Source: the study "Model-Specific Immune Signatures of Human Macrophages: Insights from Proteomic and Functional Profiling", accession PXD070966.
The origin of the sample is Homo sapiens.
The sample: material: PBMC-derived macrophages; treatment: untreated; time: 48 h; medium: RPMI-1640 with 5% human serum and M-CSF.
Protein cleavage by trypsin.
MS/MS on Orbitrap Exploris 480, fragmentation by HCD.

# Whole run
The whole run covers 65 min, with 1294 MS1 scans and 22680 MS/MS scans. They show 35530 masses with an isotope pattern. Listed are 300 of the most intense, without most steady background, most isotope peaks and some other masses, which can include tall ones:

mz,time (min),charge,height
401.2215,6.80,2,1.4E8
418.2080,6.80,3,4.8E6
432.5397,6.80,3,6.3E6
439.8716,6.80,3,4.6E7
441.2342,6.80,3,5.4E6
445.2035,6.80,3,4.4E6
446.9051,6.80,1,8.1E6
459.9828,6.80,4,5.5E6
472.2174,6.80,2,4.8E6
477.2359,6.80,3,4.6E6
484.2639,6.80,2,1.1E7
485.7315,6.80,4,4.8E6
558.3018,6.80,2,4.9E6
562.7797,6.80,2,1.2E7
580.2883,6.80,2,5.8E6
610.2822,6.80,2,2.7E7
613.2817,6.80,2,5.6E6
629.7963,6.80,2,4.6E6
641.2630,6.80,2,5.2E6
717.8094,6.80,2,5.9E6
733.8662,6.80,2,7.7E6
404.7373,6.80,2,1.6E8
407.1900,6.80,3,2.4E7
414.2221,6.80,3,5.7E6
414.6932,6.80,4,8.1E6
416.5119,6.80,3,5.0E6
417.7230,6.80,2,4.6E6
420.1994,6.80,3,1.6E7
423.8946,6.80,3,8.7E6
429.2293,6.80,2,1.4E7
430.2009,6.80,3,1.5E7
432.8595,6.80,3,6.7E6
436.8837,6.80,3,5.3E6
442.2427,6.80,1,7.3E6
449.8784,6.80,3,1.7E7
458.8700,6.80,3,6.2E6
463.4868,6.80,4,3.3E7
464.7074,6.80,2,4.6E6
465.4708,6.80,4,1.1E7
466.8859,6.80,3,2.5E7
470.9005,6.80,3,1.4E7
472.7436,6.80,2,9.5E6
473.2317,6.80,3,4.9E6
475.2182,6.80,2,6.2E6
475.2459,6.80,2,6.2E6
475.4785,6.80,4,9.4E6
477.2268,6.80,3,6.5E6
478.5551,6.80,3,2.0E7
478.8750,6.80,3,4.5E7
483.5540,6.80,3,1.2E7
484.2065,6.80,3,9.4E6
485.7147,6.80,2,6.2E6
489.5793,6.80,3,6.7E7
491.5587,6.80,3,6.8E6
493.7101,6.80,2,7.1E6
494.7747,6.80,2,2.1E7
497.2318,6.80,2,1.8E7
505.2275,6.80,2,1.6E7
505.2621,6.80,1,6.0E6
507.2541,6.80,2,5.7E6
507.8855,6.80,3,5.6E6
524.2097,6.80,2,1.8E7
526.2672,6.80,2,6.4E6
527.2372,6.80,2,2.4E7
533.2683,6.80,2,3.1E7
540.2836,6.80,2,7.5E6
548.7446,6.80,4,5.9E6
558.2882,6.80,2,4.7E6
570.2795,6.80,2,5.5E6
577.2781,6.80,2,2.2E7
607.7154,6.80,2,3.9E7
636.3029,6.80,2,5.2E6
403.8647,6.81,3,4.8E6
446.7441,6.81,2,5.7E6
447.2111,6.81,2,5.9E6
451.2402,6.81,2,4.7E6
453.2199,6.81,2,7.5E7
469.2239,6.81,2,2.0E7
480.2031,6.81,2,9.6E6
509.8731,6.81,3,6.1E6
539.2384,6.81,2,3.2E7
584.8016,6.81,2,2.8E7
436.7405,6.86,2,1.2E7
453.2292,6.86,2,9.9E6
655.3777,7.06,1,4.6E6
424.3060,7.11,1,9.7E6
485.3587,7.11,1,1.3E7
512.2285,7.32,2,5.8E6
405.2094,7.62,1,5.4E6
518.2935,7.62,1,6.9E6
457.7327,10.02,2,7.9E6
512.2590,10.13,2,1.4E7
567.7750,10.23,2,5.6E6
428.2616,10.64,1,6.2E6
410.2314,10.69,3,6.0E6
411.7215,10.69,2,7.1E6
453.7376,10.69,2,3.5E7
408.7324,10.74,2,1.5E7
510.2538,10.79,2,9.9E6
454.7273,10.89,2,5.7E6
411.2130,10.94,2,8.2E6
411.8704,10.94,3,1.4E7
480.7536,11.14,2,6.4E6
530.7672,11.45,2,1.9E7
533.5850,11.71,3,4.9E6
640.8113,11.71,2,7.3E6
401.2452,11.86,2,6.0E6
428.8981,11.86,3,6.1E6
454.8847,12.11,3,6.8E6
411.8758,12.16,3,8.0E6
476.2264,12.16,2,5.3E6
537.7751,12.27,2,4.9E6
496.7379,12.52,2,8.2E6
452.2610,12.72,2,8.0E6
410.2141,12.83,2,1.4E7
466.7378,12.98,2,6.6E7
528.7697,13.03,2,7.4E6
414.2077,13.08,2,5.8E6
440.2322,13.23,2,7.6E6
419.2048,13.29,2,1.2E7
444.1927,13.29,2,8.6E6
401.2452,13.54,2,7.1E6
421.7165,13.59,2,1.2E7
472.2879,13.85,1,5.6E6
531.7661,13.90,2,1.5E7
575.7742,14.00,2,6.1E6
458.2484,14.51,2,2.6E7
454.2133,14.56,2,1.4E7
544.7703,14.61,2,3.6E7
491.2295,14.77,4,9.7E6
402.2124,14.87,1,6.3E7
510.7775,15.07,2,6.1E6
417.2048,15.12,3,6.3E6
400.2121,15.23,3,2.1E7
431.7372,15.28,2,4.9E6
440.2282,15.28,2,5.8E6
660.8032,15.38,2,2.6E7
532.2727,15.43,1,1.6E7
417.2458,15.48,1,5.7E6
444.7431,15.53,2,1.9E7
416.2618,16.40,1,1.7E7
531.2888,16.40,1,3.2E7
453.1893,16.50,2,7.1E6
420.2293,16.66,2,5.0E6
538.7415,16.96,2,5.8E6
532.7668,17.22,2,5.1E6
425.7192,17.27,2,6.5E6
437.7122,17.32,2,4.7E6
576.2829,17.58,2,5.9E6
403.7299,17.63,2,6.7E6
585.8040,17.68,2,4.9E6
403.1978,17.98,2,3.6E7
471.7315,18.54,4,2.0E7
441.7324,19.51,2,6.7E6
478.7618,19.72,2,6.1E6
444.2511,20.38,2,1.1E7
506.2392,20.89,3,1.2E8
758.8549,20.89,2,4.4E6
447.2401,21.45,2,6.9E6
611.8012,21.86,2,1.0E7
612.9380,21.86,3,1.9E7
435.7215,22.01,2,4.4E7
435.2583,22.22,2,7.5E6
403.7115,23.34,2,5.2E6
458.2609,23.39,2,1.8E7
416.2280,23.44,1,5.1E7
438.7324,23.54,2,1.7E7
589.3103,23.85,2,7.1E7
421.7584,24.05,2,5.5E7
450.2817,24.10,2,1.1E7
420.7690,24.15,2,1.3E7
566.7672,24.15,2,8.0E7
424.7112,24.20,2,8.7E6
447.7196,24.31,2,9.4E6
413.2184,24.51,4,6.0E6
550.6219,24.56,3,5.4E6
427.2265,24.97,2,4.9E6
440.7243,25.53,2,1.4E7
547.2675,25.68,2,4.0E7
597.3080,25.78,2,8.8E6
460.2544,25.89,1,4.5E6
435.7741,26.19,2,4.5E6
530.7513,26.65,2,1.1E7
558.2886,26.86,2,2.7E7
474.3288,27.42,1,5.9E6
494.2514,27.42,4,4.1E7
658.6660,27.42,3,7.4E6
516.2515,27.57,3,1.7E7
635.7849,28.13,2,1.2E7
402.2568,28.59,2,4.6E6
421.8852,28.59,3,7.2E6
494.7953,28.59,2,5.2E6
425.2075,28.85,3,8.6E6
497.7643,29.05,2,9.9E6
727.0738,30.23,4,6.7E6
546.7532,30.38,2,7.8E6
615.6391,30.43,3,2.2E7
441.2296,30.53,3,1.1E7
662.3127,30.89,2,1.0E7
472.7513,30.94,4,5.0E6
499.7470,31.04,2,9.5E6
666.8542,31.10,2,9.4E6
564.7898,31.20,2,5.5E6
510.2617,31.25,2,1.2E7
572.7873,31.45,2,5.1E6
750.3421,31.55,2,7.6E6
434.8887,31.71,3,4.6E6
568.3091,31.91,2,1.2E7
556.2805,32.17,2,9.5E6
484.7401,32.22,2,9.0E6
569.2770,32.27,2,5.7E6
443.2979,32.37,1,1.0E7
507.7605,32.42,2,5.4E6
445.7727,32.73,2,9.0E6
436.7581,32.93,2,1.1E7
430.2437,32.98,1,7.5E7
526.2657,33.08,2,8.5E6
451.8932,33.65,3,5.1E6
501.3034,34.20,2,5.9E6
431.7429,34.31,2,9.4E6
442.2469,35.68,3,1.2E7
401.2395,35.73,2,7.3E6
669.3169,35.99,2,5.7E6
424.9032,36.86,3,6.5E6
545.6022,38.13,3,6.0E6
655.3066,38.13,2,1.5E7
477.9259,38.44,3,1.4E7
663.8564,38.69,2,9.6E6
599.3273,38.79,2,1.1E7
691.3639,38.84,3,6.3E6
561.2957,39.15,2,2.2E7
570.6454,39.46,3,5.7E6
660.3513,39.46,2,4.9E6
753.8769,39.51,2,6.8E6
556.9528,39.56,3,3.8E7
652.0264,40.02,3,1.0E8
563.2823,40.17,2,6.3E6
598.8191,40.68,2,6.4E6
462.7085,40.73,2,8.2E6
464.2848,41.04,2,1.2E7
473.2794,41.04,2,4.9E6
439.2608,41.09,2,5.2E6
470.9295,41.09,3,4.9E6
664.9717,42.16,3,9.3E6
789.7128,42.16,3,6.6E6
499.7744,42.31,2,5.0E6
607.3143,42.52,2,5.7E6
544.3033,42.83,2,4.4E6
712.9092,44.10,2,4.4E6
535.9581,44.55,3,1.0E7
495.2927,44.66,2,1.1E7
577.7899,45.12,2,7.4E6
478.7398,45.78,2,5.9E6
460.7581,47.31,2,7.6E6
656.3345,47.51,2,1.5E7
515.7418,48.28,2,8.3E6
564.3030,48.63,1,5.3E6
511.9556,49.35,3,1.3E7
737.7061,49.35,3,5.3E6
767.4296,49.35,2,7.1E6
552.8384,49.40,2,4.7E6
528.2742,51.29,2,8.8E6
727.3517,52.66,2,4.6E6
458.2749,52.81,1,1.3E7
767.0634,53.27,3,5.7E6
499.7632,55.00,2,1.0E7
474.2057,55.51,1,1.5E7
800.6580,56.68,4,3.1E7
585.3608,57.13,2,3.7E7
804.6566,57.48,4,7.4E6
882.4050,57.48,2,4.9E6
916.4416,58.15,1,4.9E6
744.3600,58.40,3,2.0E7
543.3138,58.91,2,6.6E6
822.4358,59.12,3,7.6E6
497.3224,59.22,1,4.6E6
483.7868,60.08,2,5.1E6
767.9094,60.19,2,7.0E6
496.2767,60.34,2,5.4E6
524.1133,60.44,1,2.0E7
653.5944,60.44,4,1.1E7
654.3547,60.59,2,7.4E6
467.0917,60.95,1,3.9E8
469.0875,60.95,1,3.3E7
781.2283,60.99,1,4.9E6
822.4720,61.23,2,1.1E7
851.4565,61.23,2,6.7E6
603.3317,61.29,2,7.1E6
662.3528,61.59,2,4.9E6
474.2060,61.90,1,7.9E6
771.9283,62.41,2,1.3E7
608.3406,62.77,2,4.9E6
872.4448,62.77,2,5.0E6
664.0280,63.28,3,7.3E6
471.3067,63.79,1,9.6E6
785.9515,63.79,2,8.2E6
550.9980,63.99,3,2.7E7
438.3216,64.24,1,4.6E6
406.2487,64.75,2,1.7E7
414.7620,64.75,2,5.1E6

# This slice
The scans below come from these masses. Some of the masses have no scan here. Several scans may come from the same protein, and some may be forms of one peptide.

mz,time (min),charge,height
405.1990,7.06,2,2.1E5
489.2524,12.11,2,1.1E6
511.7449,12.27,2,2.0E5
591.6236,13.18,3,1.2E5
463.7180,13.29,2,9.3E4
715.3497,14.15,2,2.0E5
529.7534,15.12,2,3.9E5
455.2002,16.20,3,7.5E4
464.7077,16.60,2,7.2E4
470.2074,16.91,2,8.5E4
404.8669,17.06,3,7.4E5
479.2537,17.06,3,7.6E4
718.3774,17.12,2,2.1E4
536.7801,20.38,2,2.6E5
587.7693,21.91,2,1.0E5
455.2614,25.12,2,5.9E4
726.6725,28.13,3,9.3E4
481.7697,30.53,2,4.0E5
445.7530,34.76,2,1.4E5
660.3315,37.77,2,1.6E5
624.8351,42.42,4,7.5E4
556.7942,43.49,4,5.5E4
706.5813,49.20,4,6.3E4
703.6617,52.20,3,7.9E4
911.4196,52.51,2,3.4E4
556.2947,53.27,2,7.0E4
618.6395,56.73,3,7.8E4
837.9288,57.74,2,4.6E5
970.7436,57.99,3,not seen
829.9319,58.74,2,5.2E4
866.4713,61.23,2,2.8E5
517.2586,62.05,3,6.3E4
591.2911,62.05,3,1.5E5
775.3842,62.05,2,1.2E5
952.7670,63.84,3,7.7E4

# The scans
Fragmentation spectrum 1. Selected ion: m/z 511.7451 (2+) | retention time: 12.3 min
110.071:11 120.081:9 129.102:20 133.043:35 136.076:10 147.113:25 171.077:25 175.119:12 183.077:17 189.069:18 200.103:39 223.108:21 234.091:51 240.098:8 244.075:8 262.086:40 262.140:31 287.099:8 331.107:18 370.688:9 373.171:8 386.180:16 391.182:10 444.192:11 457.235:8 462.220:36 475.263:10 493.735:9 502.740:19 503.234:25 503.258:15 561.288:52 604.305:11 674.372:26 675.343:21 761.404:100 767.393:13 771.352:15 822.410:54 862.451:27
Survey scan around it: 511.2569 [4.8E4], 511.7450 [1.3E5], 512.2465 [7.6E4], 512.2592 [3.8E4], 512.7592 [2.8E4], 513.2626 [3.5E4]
Assignments: 147.113 (y1 +K); 262.140 (y2 +D); 391.182 (y3 +E); 462.220 (y4 +A); 561.288 (y5 +V); 674.372 (y6 +I); 761.404 (y7 +S); 862.451 (y8 +T); 262.086 (b2 +C[+57.0215]T); 129.102 (y1-H2O); 373.171 (y3-H2O); 244.075 (b2-H2O); 331.107 (b3-H2O); 444.192 (b4-H2O); 133.043 (a1); 234.091 (a2); 502.740 (prec-H2O(2+)); 503.234 (prec-NH3(2+))
Sequence: C[+57.0215]TSIVAEDK [near certain, 99%]

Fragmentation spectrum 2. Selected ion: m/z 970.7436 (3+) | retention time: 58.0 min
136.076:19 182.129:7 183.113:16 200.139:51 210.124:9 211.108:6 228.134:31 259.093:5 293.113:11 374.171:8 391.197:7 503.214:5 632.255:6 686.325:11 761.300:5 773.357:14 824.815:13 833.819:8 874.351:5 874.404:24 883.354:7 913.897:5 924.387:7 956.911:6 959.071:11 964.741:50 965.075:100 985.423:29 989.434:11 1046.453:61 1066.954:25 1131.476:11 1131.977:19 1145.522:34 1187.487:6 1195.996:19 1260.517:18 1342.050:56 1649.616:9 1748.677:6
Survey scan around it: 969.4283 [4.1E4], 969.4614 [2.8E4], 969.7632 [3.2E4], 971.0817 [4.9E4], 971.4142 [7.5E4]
Assignments: 686.325 (y5); 773.357 (y6 +S); 874.404 (y7 +T); 989.434 (y8 +D); 1046.453 (y9 +G); 1145.522 (y10 +V); 956.911 (y17(2+)); 985.423 (y18(2+) +G); 1066.954 (y19(2+) +Y); 1131.476 (y20(2+) +E); 1195.996 (y21(2+) +E); 1260.517 (y22(2+) +E); 1342.050 (y23(2+) +Y); 228.134 (b2 +QV); 391.197 (b3 +Y); 1187.487 (y21-NH3(2+)); 210.124 (b2-H2O); 211.108 (b2-NH3); 374.171 (b3-NH3); 503.214 (b4-NH3); 632.255 (b5-NH3); 761.300 (b6-NH3); 1649.616 (b14-NH3); 1748.677 (b15-NH3); 200.139 (a2); 964.741 (prec-H2O(3+)); 965.075 (prec-NH3(3+)); 259.093 (int. EE); 293.113 (int. YE); 136.076 (immonium Y); 1131.977 (y20(2+) iso1)
Sequence: QVYEEEYGSSLEDDVVGDTSGYYQR with a sodium ion in place of a proton (+21.982 Da) (unlocalised) [very likely, 90%]

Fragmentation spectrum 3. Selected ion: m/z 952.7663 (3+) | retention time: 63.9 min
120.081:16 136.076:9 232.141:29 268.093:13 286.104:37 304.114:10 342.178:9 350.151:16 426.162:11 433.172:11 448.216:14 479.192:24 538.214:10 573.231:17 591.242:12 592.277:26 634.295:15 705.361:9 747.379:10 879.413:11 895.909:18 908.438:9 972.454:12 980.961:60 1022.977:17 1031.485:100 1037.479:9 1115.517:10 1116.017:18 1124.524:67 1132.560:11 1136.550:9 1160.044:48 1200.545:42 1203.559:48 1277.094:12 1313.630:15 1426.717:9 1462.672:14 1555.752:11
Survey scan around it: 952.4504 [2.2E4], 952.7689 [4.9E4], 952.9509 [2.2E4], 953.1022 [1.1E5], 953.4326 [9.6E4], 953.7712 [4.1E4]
Assignments: 232.141 (y2 +GR); 448.216 (y4 +TD); 634.295 (y5 +W); 747.379 (y6 +L); 1132.560 (y9 +HTF); 1462.672 (y12 +NSE); 895.909 (y15(2+) +NDV); 980.961 (y17(2+) +GL); 1031.485 (y18(2+) +T); 1124.524 (y19(2+) +W); 1160.044 (y20(2+) +A); 1203.559 (y21(2+) +S); 1277.094 (y22(2+) +F); 304.114 (b3 +DST); 538.214 (b5 +FS); 1115.517 (y9-NH3); 972.454 (y17-NH3(2+)); 1022.977 (y18-NH3(2+)); 1116.017 (y19-NH3(2+)); 286.104 (b3-H2O); 433.172 (b4-H2O); 591.242 (b6-H2O); 120.081 (immonium F)
Sequence: DSTFSAWTGLNDVNSEHTFLWTDGR [near certain, 99%]
Probably co-isolated: YWELIYEDSM[+15.9949]DLIAK (2+, m/z 952.95): 350.151 (b2); 479.192 (b3); 592.277 (b4); 705.361 (b5); 908.438 (y8); 1037.479 (y9); 1200.545 (y10); 1313.630 (y11); 1426.717 (y12); 1555.752 (y13)

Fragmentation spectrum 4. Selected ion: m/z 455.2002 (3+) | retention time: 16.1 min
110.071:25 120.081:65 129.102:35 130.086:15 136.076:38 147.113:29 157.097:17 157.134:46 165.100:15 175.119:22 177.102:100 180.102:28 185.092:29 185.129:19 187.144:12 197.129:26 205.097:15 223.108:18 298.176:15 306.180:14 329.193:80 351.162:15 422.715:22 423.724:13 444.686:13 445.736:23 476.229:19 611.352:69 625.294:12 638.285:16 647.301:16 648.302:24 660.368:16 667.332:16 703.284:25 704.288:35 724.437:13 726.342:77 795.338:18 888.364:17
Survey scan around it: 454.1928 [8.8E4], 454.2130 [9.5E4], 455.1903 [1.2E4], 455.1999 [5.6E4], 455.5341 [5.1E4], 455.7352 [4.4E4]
Assignments: 175.119 (y1 +R); 329.193 (y3 +PG); 165.100 (y3(2+)); 476.229 (y4 +M[+15.9949]); 888.364 (b7); 444.686 (b7(2+)); 110.071 (immonium H); 120.081 (immonium F)
Sequence: FTHWNSDM[+15.9949]PGR [very likely, 90%]

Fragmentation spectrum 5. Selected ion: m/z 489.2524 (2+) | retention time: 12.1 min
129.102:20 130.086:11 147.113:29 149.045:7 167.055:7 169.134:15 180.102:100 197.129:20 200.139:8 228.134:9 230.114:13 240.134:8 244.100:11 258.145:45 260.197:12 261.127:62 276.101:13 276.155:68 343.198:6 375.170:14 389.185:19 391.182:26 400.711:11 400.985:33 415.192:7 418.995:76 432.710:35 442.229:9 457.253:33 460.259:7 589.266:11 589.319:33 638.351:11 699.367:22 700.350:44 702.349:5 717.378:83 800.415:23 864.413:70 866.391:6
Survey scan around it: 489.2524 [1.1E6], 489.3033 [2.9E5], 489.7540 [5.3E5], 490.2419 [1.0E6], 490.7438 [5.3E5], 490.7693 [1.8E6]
Assignments: 147.113 (y1 +K); 276.155 (y2 +E); 391.182 (y3 +D); 589.319 (y5 +VV); 717.378 (y6 +Q); 864.413 (y7 +M[+15.9949]); 432.710 (y7(2+)); 261.127 (b2 +IM[+15.9949]); 389.185 (b3 +Q); 702.349 (b6 +VVD); 129.102 (y1-H2O); 130.086 (y1-NH3); 258.145 (y2-H2O); 699.367 (y6-H2O); 700.350 (y6-NH3); 800.415 (y7-CH4SO); 400.711 (y7-CH4SO(2+)); 197.129 (b2-CH4SO); 638.351 (b6-CH4SO); 457.253 (prec-CH4SO(2+)); 200.139 (int. QV-CO); 228.134 (int. QV); 276.101 (int. M[+15.9949]Q); 375.170 (int. M[+15.9949]QV); 442.229 (int. QVVD)
Sequence: IM[+15.9949]QVVDEK [near certain, 99%]

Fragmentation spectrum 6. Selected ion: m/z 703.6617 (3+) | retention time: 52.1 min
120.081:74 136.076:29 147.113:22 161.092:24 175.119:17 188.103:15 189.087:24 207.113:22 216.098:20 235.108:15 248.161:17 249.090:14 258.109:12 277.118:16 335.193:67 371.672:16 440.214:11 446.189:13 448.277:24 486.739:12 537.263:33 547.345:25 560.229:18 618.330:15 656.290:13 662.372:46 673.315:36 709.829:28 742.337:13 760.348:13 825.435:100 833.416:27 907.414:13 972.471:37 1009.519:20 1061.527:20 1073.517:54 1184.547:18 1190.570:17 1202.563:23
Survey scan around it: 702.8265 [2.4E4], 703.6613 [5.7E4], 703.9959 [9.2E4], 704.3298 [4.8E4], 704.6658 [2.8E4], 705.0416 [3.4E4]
Assignments: 147.113 (y1 +K); 248.161 (y2 +T); 335.193 (y3 +S); 448.277 (y4 +L); 547.345 (y5 +V); 662.372 (y6 +D); 825.435 (y7 +Y); 972.471 (y8 +M[+15.9949]); 486.739 (y8(2+)); 1073.517 (y9 +T); 537.263 (y9(2+)); 1202.563 (y10 +E); 189.087 (b2 +TS); 446.189 (b4 +QE); 560.229 (b5 +N); 673.315 (b6 +I); 760.348 (b7 +S); 907.414 (b8 +F); 1009.519 (y9-CH4SO); 1184.547 (y10-H2O); 709.829 (y12-H2O(2+)); 656.290 (b6-NH3); 742.337 (b7-H2O); 161.092 (a2); 188.103 (int. SQ-CO); 207.113 (int. SF-CO); 216.098 (int. SQ); 235.108 (int. SF); 249.090 (int. TM[+15.9949]); 258.109 (int. QE); 277.118 (int. FE); 120.081 (immonium F); 136.076 (immonium Y)
Sequence: TSQENISFETM[+15.9949]YDVLSTK [near certain, 99%]

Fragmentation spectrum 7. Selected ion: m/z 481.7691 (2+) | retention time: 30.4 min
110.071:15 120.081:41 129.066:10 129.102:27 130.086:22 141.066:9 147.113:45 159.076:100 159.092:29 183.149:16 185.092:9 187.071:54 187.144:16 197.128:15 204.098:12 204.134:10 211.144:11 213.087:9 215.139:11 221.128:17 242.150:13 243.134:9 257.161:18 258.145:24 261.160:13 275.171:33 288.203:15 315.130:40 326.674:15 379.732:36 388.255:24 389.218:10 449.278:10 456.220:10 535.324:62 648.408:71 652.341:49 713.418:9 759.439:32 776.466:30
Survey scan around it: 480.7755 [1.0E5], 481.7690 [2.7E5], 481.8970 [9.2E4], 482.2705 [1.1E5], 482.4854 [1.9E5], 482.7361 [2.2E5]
Assignments: 147.113 (y1 +K); 275.171 (y2 +Q); 388.255 (y3 +I); 535.324 (y4 +F); 648.408 (y5 +I); 776.466 (y6 +Q); 187.071 (b2 +DA); 315.130 (b3 +Q); 129.102 (y1-H2O); 130.086 (y1-NH3); 257.161 (y2-H2O); 258.145 (y2-NH3); 759.439 (y6-NH3); 159.076 (a2); 242.150 (int. QI); 261.160 (int. IF); 389.218 (int. QIF); 120.081 (immonium F)
Sequence: DAQIFIQK [toss-up, 60%] or DAQLFIQK [long shot, 35%]

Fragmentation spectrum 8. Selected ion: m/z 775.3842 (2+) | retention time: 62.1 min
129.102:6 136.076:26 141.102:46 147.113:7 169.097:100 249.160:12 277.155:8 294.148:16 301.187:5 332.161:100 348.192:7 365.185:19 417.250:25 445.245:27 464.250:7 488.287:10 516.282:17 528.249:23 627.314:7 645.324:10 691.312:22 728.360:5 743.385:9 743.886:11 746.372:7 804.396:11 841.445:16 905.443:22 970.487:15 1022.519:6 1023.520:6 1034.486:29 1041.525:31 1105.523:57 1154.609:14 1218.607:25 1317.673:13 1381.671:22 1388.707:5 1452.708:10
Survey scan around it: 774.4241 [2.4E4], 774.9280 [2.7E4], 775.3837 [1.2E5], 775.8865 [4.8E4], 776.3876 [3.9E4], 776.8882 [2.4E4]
Assignments: 147.113 (y1 +K); 294.148 (y2 +M[+15.9949]); 365.185 (y3 +A); 528.249 (y4 +Y); 691.312 (y5 +Y); 804.396 (y6 +L); 905.443 (y7 +T); 1034.486 (y8 +E); 1105.523 (y9 +A); 1218.607 (y10 +L); 1381.671 (y11 +Y); 1452.708 (y12 +A); 169.097 (b2 +PA); 332.161 (b3 +Y); 445.245 (b4 +L); 516.282 (b5 +A); 645.324 (b6 +E); 746.372 (b7 +T); 1022.519 (b9 +LY); 129.102 (y1-H2O); 301.187 (y3-CH4SO); 464.250 (y4-CH4SO); 970.487 (y8-CH4SO); 1041.525 (y9-CH4SO); 1154.609 (y10-CH4SO); 1317.673 (y11-CH4SO); 1388.707 (y12-CH4SO); 627.314 (b6-H2O); 728.360 (b7-H2O); 841.445 (b8-H2O); 141.102 (a2); 417.250 (a4); 488.287 (a5); 743.385 (prec-CH4SO(2+)); 249.160 (int. YL-CO); 277.155 (int. YL); 348.192 (int. AYL); 136.076 (immonium Y); 743.886 (prec-CH4SO(2+) iso1); 1023.520 (b9 iso1)
Sequence: PAYLAETLYYAM[+15.9949]K [near certain, 99%]

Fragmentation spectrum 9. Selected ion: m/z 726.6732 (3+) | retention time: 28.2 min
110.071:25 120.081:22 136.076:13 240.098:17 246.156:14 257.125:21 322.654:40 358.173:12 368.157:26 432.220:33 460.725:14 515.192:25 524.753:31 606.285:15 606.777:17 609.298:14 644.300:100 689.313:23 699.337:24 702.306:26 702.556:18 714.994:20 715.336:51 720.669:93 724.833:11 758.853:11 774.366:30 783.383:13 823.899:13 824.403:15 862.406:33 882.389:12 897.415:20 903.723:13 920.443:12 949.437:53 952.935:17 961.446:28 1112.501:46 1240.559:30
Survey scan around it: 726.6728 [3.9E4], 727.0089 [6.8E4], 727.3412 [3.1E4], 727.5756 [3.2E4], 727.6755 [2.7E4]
Assignments: 246.156 (y2 +AR); 432.220 (y4 +GE); 644.300 (y6 +PD); 322.654 (y6(2+)); 715.336 (y7 +A); 358.173 (y7(2+)); 862.406 (y8 +F); 949.437 (y9 +S); 1112.501 (y10 +Y); 1240.559 (y11 +Q); 689.313 (y12(2+) +H); 724.833 (y13(2+) +A); 774.366 (y14(2+) +V); 823.899 (y15(2+) +V); 897.415 (y16(2+) +M[+15.9949]); 961.446 (y17(2+) +Q); 257.125 (b2 +QQ); 952.935 (y17-NH3(2+)); 240.098 (b2-NH3); 368.157 (b3-NH3); 515.192 (b4-NH3); 783.383 (b7-H2O); 920.443 (b8-H2O); 460.725 (b8-H2O(2+)); 524.753 (b9-H2O(2+)); 606.285 (b10-H2O(2+)); 606.777 (b10-NH3(2+)); 758.853 (b13-H2O(2+)); 720.669 (prec-H2O(3+)); 110.071 (immonium H); 120.081 (immonium F); 136.076 (immonium Y); 824.403 (y15(2+) iso1)
Sequence: QQQM[+15.9949]VVAHQYSFAPDGEAR [near certain, 99%]

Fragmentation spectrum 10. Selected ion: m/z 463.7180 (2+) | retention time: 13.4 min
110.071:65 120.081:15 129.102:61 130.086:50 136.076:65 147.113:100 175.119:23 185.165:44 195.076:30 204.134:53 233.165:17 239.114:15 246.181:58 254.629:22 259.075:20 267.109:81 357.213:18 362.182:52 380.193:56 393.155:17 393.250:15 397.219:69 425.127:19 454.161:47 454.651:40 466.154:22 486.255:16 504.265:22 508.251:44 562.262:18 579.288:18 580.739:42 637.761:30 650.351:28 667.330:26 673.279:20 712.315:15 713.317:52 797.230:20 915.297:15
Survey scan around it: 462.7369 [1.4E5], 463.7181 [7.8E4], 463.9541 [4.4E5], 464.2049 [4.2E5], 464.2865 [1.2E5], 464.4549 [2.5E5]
Assignments: 147.113 (y1 +K); 246.181 (y2 +V); 393.250 (y3 +F); 650.351 (y5 +EQ); 129.102 (y1-H2O); 130.086 (y1-NH3); 259.075 (b2-H2O); 120.081 (immonium F)
Sequence: EM[+15.9949]EQFVK [near certain, 99%]

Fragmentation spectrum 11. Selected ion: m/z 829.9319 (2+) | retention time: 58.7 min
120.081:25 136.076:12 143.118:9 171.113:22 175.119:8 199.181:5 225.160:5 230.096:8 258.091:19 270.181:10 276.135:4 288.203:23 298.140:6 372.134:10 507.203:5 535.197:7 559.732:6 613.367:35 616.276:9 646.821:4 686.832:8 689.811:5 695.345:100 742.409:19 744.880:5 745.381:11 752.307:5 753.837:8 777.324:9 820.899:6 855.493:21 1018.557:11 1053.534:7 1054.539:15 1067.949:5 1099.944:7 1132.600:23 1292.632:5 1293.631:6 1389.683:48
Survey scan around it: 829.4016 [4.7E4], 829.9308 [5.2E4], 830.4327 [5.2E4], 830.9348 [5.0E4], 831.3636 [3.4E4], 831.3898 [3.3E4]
Assignments: 175.119 (y1 +R); 288.203 (y2 +L); 613.367 (y5 +PVE); 742.409 (y6 +E); 855.493 (y7 +L); 1018.557 (y8 +Y); 1132.600 (y9 +N); 1292.632 (y10 +C[+57.0215]); 646.821 (y10(2+)); 1389.683 (y11 +P); 695.345 (y11(2+)); 744.880 (y12(2+) +V); 171.113 (b2 +GL); 270.181 (b3 +V); 686.832 (y11-NH3(2+)); 143.118 (a2); 230.096 (int. PC[+57.0215]-CO); 258.091 (int. PC[+57.0215]); 372.134 (int. PC[+57.0215]N); 535.197 (int. PC[+57.0215]NY); 777.324 (int. PC[+57.0215]NYLE); 136.076 (immonium Y); 1293.631 (y10 iso1)
Sequence: GLVPC[+57.0215]NYLEPVELR [near certain, 99%]

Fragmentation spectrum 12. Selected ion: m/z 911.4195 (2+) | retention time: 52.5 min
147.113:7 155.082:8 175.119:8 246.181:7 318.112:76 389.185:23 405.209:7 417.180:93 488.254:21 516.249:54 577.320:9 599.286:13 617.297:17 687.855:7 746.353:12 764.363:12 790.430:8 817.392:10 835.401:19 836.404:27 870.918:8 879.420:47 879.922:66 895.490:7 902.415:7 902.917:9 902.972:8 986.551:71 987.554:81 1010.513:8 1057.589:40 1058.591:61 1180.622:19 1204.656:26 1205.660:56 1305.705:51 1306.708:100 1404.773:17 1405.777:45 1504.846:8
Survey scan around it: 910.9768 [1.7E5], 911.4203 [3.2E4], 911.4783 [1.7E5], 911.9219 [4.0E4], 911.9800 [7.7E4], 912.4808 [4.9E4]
Assignments: 175.119 (y1 +R); 405.209 (y3 +TE); 895.490 (y7); 1010.513 (y8 +D); 1180.622 (y10 +GL); 687.855 (y12(2+) +GH); 879.420 (prec-CH4SO(2+)); 902.415 (prec-H2O(2+)); 879.922 (prec-CH4SO(2+) iso1); 902.917 (prec-H2O(2+) iso1)
Sequence: [+42.0106]-M[+15.9949]EEGHGLDLTYITER [very likely, 90%]

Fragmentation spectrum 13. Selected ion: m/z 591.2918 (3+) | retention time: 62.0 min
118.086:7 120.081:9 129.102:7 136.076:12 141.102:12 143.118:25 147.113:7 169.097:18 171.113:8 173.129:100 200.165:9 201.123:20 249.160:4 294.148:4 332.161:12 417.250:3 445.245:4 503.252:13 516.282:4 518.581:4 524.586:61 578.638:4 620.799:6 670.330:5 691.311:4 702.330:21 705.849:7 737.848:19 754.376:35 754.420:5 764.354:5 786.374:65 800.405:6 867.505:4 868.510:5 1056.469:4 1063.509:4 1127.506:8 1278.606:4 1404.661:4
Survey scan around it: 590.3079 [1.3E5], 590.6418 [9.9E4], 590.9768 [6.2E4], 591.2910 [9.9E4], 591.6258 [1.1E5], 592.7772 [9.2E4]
Against scan 8, this peptide measures about 222.10 Da heavier. The two peak together, so the shorter may have broken off the longer in the ion source. Shared peaks include that scan's y1, y2 and y5.
Assignments: 147.113 (y1 +K); 294.148 (y2 +M[+15.9949]); 691.311 (y5 +YYA); 1056.469 (y8 +E[+21.9819]TL); 1127.506 (y9 +A); 620.799 (y10(2+) +L); 702.330 (y11(2+) +Y); 737.848 (y12(2+) +A); 786.374 (y13(2+) +P); 524.586 (y13(3+)); 201.123 (b2 +SI); 129.102 (y1-H2O); 1063.509 (y9-CH4SO); 670.330 (y11-CH4SO(2+)); 705.849 (y12-CH4SO(2+)); 754.376 (y13-CH4SO(2+)); 173.129 (a2); 141.102 (int. PA-CO); 169.097 (int. PA); 332.161 (int. PAY); 445.245 (int. IPAY); 516.282 (int. PAYLA); 136.076 (immonium Y)
Sequence: SIPAYLAETLYYAM[+15.9949]K and a sodium ion in place of a proton (+21.982 Da), position not fixed by the fragments [very likely, 90%]

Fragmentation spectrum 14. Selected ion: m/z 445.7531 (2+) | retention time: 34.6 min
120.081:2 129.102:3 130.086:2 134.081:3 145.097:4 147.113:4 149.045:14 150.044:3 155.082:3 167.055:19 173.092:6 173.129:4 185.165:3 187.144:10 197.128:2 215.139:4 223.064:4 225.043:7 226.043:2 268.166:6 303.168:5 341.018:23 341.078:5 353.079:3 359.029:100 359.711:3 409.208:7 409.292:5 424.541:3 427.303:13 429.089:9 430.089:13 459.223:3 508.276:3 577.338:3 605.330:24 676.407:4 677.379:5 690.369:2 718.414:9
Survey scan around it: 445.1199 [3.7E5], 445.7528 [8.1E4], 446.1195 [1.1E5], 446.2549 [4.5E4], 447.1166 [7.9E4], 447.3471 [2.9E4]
Assignments: 147.113 (y1 +K); 409.208 (y3 +FD); 508.276 (y4 +V); 605.330 (y5 +P); 303.168 (y5(2+)); 718.414 (y6 +L); 359.711 (y6(2+)); 173.092 (b2 +AT); 129.102 (y1-H2O); 130.086 (y1-NH3); 155.082 (b2-H2O); 268.166 (b3-H2O); 145.097 (a2); 459.223 (int. PVFD); 120.081 (immonium F)
Sequence: ATLPVFDK [near certain, 99%]

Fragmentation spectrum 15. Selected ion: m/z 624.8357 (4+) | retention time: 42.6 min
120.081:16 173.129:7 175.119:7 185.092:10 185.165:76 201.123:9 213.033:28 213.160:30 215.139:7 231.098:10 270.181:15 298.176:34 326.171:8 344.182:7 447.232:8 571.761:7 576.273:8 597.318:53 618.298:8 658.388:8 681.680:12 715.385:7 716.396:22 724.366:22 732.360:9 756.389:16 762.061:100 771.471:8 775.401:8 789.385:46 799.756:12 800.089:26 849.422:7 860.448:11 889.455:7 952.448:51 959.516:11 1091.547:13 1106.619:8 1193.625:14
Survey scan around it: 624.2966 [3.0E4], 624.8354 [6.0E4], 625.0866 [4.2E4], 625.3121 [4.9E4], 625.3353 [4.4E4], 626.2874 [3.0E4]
Assignments: 175.119 (y1 +R); 860.448 (y7); 959.516 (y8 +V); 1193.625 (y10 +PH); 597.318 (y10(2+)); 775.401 (y13(2+) +NLE); 889.455 (y15(2+) +EV); 681.680 (y17(3+) +HQ); 724.366 (y19(3+) +GA); 762.061 (y20(3+) +L); 799.756 (y21(3+) +I); 213.160 (b2 +VI); 185.165 (a2); 800.089 (y21(3+) iso1)
Sequence: VILGAHQEVNLEPHVQEIEVSR [very likely, 90%]

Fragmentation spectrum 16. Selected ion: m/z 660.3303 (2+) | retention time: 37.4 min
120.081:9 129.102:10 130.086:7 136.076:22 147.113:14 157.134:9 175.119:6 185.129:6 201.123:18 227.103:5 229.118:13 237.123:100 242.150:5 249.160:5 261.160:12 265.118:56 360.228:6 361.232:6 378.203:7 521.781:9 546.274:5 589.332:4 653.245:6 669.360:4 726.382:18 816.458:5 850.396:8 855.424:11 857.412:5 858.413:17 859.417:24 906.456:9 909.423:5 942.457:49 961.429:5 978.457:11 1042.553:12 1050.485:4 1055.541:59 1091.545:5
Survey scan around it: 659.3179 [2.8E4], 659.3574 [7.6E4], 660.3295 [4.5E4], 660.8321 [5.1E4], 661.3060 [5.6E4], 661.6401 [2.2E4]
Assignments: 147.113 (y1 +K); 850.396 (y7); 978.457 (y8 +Q); 1091.545 (y9 +L); 546.274 (y9(2+)); 229.118 (b2 +DL); 129.102 (y1-H2O); 130.086 (y1-NH3); 961.429 (y8-NH3); 201.123 (a2)
Sequence: DLLQQM[+15.9949]EEGLK [very likely, 90%]
Probably co-isolated: TYLSEGPYYVK (2+, m/z 660.33): 265.118 (b2); 378.203 (b3); 669.360 (y5); 726.382 (y6); 855.424 (y7); 942.457 (y8); 1055.541 (y9)

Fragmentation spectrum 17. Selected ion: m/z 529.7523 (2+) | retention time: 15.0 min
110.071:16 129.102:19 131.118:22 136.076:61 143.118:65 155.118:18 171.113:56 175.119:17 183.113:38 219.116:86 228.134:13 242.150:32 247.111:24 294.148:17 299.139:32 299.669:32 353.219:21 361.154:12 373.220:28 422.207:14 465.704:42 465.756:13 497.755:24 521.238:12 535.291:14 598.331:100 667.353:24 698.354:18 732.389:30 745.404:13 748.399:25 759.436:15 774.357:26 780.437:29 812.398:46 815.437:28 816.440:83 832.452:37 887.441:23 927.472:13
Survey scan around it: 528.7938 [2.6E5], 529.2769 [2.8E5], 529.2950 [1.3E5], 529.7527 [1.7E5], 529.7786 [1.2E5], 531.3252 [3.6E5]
Assignments: 294.148 (y2 +M[+15.9949]K); 422.207 (y3 +Q); 535.291 (y4 +I); 698.354 (y5 +Y); 812.398 (y6 +N); 247.111 (b2 +M[+15.9949]V); 361.154 (b3 +N); 129.102 (y1-H2O); 748.399 (y6-CH4SO); 183.113 (b2-CH4SO); 219.116 (a2); 497.755 (prec-CH4SO(2+)); 521.238 (prec-NH3(2+)); 136.076 (immonium Y)
Sequence: M[+15.9949]VNYIQM[+15.9949]K [near certain, 99%]

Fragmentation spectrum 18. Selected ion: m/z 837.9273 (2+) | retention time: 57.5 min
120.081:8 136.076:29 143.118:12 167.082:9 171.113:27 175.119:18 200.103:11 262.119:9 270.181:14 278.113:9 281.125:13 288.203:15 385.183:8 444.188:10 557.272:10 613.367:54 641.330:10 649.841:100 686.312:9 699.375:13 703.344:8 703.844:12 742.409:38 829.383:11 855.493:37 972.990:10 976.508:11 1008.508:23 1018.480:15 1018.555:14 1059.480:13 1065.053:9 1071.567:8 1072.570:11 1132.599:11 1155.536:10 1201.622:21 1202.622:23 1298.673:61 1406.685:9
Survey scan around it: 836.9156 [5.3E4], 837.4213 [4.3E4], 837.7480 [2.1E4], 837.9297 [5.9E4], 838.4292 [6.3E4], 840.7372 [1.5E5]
Compared with scan 11, this peptide measures about 15.99 Da heavier. Recurring here: scan 11's b3, y1, y2, y5, y6, y7, y8 and y9. Moved by the same mass, divided by the ion's charge: scan 11's y11(2+) to 703.344.
Assignments: 175.119 (y1 +R); 288.203 (y2 +L); 613.367 (y5 +PVE); 742.409 (y6 +E); 855.493 (y7 +L); 1018.555 (y8 +Y); 1132.599 (y9 +N); 703.344 (y11(2+) +P[+15.9949]C[+57.0215]); 171.113 (b2 +GL); 270.181 (b3 +V); 143.118 (a2); 136.076 (immonium Y); 703.844 (y11(2+) iso1)
Sequence: GLVP[+15.9949]C[+57.0215]NYLEPVELR [very likely, 90%]

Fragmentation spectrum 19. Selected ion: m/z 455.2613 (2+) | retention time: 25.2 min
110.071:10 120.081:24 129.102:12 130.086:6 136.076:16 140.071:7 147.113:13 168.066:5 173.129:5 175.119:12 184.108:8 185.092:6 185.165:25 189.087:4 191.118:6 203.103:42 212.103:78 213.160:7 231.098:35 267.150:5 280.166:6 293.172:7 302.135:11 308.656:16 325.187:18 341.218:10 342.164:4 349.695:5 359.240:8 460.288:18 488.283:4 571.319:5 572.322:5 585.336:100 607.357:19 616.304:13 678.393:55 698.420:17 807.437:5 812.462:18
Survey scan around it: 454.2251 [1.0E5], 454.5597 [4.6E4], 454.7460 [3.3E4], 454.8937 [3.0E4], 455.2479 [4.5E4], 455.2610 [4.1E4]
Assignments: 175.119 (y1 +R); 359.240 (y3 +AI); 488.283 (y4 +E); 585.336 (y5 +P); 293.172 (y5(2+)); 698.420 (y6 +I); 812.462 (y7 +N); 212.103 (b2 +PN); 325.187 (b3 +I); 184.108 (a2)
Sequence: PNIPEAIR [very likely, 90%]

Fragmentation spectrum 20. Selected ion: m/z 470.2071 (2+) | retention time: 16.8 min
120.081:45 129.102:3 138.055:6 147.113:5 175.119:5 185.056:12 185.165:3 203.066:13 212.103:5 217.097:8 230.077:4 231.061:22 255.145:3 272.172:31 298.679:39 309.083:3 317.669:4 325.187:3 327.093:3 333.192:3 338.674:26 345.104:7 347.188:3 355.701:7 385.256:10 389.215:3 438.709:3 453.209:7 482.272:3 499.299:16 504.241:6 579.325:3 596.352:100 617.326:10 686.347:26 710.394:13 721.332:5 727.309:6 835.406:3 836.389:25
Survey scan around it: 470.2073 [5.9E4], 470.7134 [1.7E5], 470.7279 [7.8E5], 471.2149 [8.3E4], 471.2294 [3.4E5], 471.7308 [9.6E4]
Assignments: 147.113 (y1 +K); 333.192 (y2 +W); 721.332 (y5 +EC[+57.0215]V); 129.102 (y1-H2O)
Sequence: AM[+15.9949]EC[+57.0215]VWK [very likely, 90%]
Probably co-isolated: DDNPNLPR (2+, m/z 470.73): 175.119 (y1); 231.061 (b2); 272.172 (y2); 345.104 (b3); 385.256 (y3); 499.299 (y4); 596.352 (y5); 710.394 (y6)

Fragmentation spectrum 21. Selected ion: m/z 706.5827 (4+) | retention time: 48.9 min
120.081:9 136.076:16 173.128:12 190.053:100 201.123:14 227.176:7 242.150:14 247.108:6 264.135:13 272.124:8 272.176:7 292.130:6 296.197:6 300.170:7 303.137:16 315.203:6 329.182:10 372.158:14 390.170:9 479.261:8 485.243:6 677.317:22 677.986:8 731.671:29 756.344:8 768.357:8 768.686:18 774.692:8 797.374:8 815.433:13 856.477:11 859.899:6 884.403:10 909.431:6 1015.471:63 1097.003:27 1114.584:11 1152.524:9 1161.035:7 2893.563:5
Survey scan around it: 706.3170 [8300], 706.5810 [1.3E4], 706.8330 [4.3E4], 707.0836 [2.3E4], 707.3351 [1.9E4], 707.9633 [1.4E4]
Assignments: 756.344 (y6); 884.403 (y7 +Q); 859.899 (y14(2+)); 909.431 (y15(2+) +V); 1015.471 (y17(2+) +PD); 677.317 (y17(3+)); 1097.003 (y18(2+) +Y); 731.671 (y18(3+)); 1161.035 (y19(2+) +Q); 190.053 (b1 +[+42.0106]-M[+15.9949]); 303.137 (b2 +L); 390.170 (b3 +S); 1152.524 (y19-NH3(2+)); 372.158 (b3-H2O); 485.243 (b4-H2O); 173.128 (int. LS-CO); 201.123 (int. LS); 242.150 (int. LQ); 264.135 (int. QY-CO); 292.130 (int. QY); 329.182 (int. SLQ); 136.076 (immonium Y)
Sequence: [+42.0106]-M[+15.9949]LSLQYPDVYRDETAVQDYHGHK [very likely, 90%]

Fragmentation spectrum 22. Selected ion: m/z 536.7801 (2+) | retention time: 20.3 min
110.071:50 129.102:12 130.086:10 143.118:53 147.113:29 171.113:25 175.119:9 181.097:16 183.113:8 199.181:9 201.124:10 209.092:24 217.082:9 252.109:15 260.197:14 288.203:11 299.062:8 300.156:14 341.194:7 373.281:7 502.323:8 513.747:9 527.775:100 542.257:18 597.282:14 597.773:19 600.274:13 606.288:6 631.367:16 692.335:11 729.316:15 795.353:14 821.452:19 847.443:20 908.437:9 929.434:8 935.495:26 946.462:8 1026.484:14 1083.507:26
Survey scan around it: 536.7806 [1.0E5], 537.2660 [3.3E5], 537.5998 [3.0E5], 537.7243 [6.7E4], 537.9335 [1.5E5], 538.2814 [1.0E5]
Assignments: 147.113 (y1 +K); 260.197 (y2 +I); 373.281 (y3 +I); 502.323 (y4 +E); 631.367 (y5 +E); 847.443 (y7 +SE); 129.102 (y1-H2O); 130.086 (y1-NH3); 209.092 (b2-NH3); 795.353 (b7-H2O); 908.437 (b8-H2O); 527.775 (prec-H2O(2+))
Sequence: QPSEEEIIK [very likely, 90%] or HNYQLELR [long shot, 5%]
Probably co-isolated: AVEVQGPSLESGDHGK (3+, m/z 537.27): 171.113 (b2); 300.156 (b3); 341.194 (y3); 600.274 (y6); 729.316 (y7); 929.434 (y9); 1026.484 (y10); 1083.507 (y11)

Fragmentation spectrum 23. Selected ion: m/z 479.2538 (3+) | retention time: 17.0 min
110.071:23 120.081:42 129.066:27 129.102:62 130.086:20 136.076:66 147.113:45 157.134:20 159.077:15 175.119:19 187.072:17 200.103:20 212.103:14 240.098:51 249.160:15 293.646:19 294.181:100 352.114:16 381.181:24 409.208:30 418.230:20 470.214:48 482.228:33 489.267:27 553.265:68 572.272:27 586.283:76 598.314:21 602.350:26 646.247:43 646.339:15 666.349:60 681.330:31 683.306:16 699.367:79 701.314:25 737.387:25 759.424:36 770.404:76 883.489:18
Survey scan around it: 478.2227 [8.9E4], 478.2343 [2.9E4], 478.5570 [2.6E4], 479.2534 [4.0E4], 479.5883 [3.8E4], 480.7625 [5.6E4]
Assignments: 147.113 (y1 +K); 381.181 (y3 +SM[+15.9949]); 482.228 (y4 +T); 553.265 (y5 +A); 666.349 (y6 +L); 737.387 (y7 +A); 586.283 (b5); 293.646 (b5(2+)); 699.367 (b6 +L); 770.404 (b7 +A); 883.489 (b8 +L); 129.102 (y1-H2O); 130.086 (y1-NH3); 418.230 (y4-CH4SO); 489.267 (y5-CH4SO); 602.350 (y6-CH4SO)
Sequence: KAEEQLALATSM[+15.9949]K [near certain, 99%]

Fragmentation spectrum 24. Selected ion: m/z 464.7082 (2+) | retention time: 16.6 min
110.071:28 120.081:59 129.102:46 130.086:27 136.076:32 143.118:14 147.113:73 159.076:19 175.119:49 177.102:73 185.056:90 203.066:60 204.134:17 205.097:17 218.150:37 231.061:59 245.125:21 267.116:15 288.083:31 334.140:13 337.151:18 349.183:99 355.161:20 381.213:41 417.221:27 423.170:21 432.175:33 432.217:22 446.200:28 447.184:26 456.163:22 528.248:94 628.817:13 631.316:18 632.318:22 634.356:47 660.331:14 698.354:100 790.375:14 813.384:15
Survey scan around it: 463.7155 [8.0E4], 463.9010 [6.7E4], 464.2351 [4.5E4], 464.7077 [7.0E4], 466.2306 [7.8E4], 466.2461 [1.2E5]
Assignments: 147.113 (y1 +K); 218.150 (y2 +A); 381.213 (y3 +Y); 528.248 (y4 +M[+15.9949]); 698.354 (y6 +GI); 813.384 (y7 +D); 231.061 (b2 +DD); 288.083 (b3 +G); 129.102 (y1-H2O); 130.086 (y1-NH3); 634.356 (y6-CH4SO); 203.066 (a2); 136.076 (immonium Y)
Sequence: DDGIM[+15.9949]YAK [near certain, 99%]

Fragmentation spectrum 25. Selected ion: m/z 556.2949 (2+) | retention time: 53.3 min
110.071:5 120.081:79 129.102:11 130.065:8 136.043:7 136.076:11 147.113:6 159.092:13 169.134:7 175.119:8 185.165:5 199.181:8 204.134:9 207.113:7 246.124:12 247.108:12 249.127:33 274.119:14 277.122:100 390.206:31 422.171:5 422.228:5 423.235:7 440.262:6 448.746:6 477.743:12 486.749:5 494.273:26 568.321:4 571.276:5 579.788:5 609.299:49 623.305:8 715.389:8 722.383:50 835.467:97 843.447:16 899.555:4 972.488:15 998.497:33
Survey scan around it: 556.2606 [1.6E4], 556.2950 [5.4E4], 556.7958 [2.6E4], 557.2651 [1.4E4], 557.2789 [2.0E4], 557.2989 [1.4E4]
Assignments: 175.119 (y1 +R); 423.235 (y3 +TF); 494.273 (y4 +A); 609.299 (y5 +D); 722.383 (y6 +L); 835.467 (y7 +L); 998.497 (y8 +M[+31.9898]); 277.122 (b2 +LM[+31.9898]); 390.206 (b3 +L); 249.127 (a2); 120.081 (immonium F)
Sequence: LM[+31.9898]LLDATFR [very likely, 90%]

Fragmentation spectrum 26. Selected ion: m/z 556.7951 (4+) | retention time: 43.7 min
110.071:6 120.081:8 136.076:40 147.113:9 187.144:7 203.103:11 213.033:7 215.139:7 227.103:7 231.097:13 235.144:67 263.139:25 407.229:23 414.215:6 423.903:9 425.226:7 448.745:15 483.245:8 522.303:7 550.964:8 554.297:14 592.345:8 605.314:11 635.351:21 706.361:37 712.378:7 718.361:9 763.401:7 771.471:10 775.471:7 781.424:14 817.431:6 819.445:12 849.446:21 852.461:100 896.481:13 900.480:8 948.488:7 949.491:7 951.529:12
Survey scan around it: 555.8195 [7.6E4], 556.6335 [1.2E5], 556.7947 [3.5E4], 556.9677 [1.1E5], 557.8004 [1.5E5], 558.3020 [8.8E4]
Assignments: 718.361 (y6); 817.431 (y7 +V); 522.303 (y9(2+) +LL); 635.351 (y11(2+) +PE); 423.903 (y11(3+)); 414.215 (b3 +IHY); 712.378 (b6 +IGQ); 110.071 (immonium H); 136.076 (immonium Y)
Sequence: IHYIGQNEPELLVAHAYTR [very likely, 90%]
Probably co-isolated: LLHEVQELTTEVEK (3+, m/z 556.63): 147.113 (y1); 592.345 (b5); 605.314 (y5); 706.361 (y6); 819.445 (y7); 849.446 (b7); 948.488 (y8)

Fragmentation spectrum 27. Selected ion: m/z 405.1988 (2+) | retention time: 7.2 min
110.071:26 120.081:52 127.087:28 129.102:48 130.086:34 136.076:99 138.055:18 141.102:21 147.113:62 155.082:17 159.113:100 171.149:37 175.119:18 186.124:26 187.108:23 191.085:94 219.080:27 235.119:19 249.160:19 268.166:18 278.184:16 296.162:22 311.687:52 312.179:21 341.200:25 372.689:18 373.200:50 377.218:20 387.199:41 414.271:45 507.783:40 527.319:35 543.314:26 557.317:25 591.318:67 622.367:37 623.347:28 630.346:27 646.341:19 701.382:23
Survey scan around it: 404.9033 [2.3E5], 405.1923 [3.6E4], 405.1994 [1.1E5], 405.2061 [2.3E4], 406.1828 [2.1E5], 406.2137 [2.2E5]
Assignments: 147.113 (y1 +K); 591.318 (y5); 296.162 (y5(2+)); 219.080 (b2 +M[+15.9949]A); 129.102 (y1-H2O); 130.086 (y1-NH3); 527.319 (y5-CH4SO); 155.082 (b2-CH4SO); 191.085 (a2); 373.200 (prec-CH4SO(2+))
Sequence: M[+15.9949]APSIM[+15.9949]K [very likely, 90%]

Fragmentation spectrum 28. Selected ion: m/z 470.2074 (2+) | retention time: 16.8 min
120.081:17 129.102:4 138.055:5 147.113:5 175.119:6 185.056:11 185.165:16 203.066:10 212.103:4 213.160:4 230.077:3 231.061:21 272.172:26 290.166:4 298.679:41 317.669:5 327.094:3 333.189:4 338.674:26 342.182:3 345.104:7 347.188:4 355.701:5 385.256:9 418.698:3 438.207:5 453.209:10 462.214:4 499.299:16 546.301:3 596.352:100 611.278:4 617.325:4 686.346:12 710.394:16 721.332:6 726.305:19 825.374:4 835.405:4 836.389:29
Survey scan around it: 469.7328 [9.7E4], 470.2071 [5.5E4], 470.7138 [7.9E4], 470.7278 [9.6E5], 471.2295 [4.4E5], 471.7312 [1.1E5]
The same precursor as scan 20 and at about the same time. The peaks in common include that scan's y1, y2 and y5.
Assignments: 147.113 (y1 +K); 333.189 (y2 +W); 721.332 (y5 +EC[+57.0215]V); 129.102 (y1-H2O); 438.207 (prec-CH4SO(2+))
Sequence: AM[+15.9949]EC[+57.0215]VWK [very likely, 90%]
Probably co-isolated: DDNPNLPR (2+, m/z 470.73): 175.119 (y1); 231.061 (b2); 272.172 (y2); 345.104 (b3); 385.256 (y3); 499.299 (y4); 596.352 (y5); 710.394 (y6)

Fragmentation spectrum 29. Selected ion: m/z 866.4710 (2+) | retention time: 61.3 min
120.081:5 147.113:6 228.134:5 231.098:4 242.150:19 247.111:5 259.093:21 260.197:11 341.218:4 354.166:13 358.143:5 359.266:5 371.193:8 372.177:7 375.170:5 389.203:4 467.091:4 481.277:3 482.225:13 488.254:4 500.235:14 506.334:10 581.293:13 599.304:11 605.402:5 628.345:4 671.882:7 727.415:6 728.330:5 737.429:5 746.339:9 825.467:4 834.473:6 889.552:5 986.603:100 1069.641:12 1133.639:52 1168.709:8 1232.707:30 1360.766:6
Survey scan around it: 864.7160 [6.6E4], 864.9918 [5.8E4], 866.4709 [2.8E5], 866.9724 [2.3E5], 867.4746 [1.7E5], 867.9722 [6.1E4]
Assignments: 147.113 (y1 +K); 260.197 (y2 +L); 359.266 (y3 +V); 506.334 (y4 +F); 605.402 (y5 +V); 889.552 (y8 +GNI); 986.603 (y9 +P); 1133.639 (y10 +M[+15.9949]); 1232.707 (y11 +V); 1360.766 (y12 +Q); 737.429 (y13(2+) +L); 259.093 (b2 +EE); 372.177 (b3 +L); 500.235 (b4 +Q); 599.304 (b5 +V); 746.339 (b6 +M[+15.9949]); 1069.641 (y10-CH4SO); 1168.709 (y11-CH4SO); 354.166 (b3-H2O); 482.225 (b4-H2O); 581.293 (b5-H2O); 728.330 (b6-H2O); 231.098 (a2); 834.473 (prec-CH4SO(2+)); 228.134 (int. QV); 242.150 (int. LQ); 247.111 (int. VM[+15.9949]); 341.218 (int. LQV); 371.193 (int. ELQ); 375.170 (int. QVM[+15.9949]); 481.277 (int. PGNIV); 488.254 (int. LQVM[+15.9949]); 628.345 (int. PGNIVF); 120.081 (immonium F)
Sequence: EELQVM[+15.9949]PGNIVFVLK [near certain, 99%]

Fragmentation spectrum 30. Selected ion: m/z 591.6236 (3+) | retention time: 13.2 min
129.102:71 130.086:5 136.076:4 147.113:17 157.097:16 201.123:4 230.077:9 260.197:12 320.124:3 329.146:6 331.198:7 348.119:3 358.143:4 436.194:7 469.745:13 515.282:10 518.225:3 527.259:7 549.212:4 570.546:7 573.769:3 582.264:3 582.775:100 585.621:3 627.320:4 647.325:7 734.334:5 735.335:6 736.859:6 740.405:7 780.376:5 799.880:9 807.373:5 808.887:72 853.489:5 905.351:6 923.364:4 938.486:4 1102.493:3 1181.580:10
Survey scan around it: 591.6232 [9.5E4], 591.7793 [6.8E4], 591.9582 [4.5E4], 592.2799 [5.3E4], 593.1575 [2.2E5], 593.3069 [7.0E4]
Assignments: 147.113 (y1 +K); 331.198 (y3 +PS); 515.282 (y5 +PS); 1181.580 (y11); 736.859 (y14(2+) +GPH); 780.376 (y15(2+) +S); 808.887 (y16(2+) +G); 157.097 (b2 +GV); 130.086 (y1-NH3); 582.775 (y11-NH3(2+)); 799.880 (y16-H2O(2+)); 129.102 (a2); 585.621 (prec-H2O(3+))
Sequence: GVGSGPHPPDTQQPSPSK [very likely, 90%]

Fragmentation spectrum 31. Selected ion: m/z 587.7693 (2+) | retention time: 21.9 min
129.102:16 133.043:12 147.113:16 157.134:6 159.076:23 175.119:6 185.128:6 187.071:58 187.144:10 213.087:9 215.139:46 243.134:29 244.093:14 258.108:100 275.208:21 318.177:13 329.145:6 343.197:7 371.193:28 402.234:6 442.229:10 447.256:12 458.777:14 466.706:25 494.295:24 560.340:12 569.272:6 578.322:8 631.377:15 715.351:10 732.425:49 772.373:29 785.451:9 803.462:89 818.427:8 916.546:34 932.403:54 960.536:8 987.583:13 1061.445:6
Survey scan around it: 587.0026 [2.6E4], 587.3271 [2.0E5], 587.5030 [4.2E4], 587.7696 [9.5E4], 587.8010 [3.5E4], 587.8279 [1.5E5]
Assignments: 147.113 (y1 +K); 318.177 (y3 +GN); 715.351 (y7); 772.373 (y8 +G); 932.403 (y9 +C[+57.0215]); 466.706 (y9(2+)); 1061.445 (y10 +E); 243.134 (b2 +LE); 129.102 (y1-H2O); 215.139 (a2); 133.043 (immonium C(cam))
Sequence: LEC[+57.0215]GGGPWGNK [near certain, 99%]
Probably co-isolated: DAALATALGDKK (2+, m/z 587.33): 187.071 (b2); 258.108 (b3); 275.208 (y2); 371.193 (b4); 442.229 (b5); 447.256 (y4); 560.340 (y5); 631.377 (y6); 732.425 (y7); 803.462 (y8); 916.546 (y9); 987.583 (y10)

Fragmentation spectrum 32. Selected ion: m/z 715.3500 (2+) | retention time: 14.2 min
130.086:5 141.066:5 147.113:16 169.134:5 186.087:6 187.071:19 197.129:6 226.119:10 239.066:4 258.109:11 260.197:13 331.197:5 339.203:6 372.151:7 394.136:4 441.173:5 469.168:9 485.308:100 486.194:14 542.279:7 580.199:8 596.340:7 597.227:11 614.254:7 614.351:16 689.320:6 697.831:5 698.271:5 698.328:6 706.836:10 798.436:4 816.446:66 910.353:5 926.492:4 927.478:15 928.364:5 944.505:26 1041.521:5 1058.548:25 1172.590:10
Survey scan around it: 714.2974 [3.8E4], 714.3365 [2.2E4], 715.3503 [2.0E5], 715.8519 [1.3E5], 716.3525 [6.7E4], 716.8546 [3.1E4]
Assignments: 147.113 (y1 +K); 260.197 (y2 +L); 485.308 (y4 +PQ); 614.351 (y5 +E); 816.446 (y7 +TT); 944.505 (y8 +Q); 1058.548 (y9 +N); 1172.590 (y10 +N); 187.071 (b2 +AD); 258.109 (b3 +A); 372.151 (b4 +N); 486.194 (b5 +N); 614.254 (b6 +Q); 130.086 (y1-NH3); 596.340 (y5-H2O); 798.436 (y7-H2O); 926.492 (y8-H2O); 927.478 (y8-NH3); 1041.521 (y9-NH3); 469.168 (b5-NH3); 597.227 (b6-NH3); 698.271 (b7-NH3); 928.364 (b9-NH3); 706.836 (prec-NH3(2+)); 186.087 (int. AN); 226.119 (int. PQ); 339.203 (int. PQL)
Sequence: ADANNQTTEPQLK [near certain, 99%]

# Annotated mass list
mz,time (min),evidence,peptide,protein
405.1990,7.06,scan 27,M[+15.9949]APSIM[+15.9949]K,SDCBP
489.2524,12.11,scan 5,IM[+15.9949]QVVDEK,ASAH1
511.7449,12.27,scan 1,C[+57.0215]TSIVAEDK,ASAH1
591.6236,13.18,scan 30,GVGSGPHPPDTQQPSPSK,TNS3
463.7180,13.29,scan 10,EM[+15.9949]EQFVK,TES
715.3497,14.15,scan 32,ADANNQTTEPQLK,NCF2
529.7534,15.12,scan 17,M[+15.9949]VNYIQM[+15.9949]K,TWF2
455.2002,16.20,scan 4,FTHWNSDM[+15.9949]PGR,MRC1
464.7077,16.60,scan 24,DDGIM[+15.9949]YAK,NCEH1
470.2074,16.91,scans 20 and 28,AM[+15.9949]EC[+57.0215]VWK,NCF2
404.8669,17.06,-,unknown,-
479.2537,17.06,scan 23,KAEEQLALATSM[+15.9949]K,NCF2
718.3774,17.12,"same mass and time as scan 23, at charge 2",KAEEQLALATSM[+15.9949]K,NCF2
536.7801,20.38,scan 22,QPSEEEIIK,-
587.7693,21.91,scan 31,LEC[+57.0215]GGGPWGNK,ALDH1A1
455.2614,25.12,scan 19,PNIPEAIR,-
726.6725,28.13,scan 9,QQQM[+15.9949]VVAHQYSFAPDGEAR,TNS3
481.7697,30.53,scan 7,DAQIFIQK (I or L uncertain),CAT
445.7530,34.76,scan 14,ATLPVFDK,BCAT1
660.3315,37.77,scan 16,DLLQQM[+15.9949]EEGLK,LANCL2
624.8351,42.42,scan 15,VILGAHQEVNLEPHVQEIEVSR,PLG
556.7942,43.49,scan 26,IHYIGQNEPELLVAHAYTR,HMOX2
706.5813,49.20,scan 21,[+42.0106]-M[+15.9949]LSLQYPDVYRDETAVQDYHGHK,PREP
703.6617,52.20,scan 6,TSQENISFETM[+15.9949]YDVLSTK,ASAH1
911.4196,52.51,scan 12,[+42.0106]-M[+15.9949]EEGHGLDLTYITER,TNS3
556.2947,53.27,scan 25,LM[+31.9898]LLDATFR,NCEH1
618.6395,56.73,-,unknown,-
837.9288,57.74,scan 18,GLVP[+15.9949]C[+57.0215]NYLEPVELR,NCF2
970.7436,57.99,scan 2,"QVYEEEYGSSLEDDVVGDTSGYYQR plus a sodium ion in place of a proton (+21.982 Da), site not determined",ANXA5
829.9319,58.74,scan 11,GLVPC[+57.0215]NYLEPVELR,NCF2
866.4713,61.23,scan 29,EELQVM[+15.9949]PGNIVFVLK,NCF2
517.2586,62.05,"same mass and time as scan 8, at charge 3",PAYLAETLYYAM[+15.9949]K,ANXA5
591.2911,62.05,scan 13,"SIPAYLAETLYYAM[+15.9949]K and a sodium ion in place of a proton (+21.982 Da), position not fixed by the fragments",ANXA5
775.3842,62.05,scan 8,PAYLAETLYYAM[+15.9949]K,ANXA5
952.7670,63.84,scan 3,DSTFSAWTGLNDVNSEHTFLWTDGR,MRC1

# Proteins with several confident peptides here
- Scans 1, 5 and 6: 3 peptides of Acid ceramidase (ASAH1, Q13510). These scans cover residues 93-100, 143-151 and 344-361 of its 395 residues.
- Scans 2, 8 and 13: 3 peptides of Annexin A5 (ANXA5, P08758). These scans cover residues 127-151 and 246-260 of its 320 residues.
- Scans 3 and 4: 2 peptides of Macrophage mannose receptor 1 (MRC1, P22897). These scans cover residues 586-596 and 1002-1026 of its 1456 residues.
- Scans 9, 12 and 30: 3 peptides of Tensin-3 (TNS3, Q68CZ2). These scans cover residues 1-15, 592-610 and 646-663 of its 1445 residues.
- Scans 11, 18, 20, 23, 28, 29 and 32: 5 peptides of Neutrophil cytosol factor 2 (NCF2, P19878). These scans cover residues 139-151, 162-168, 257-271, 287-300 and 445-457 of its 526 residues.
- Scans 24 and 25: 2 peptides of Neutral cholesterol ester hydrolase 1 (NCEH1, Q6PIU2). These scans cover residues 33-41 and 352-359 of its 408 residues.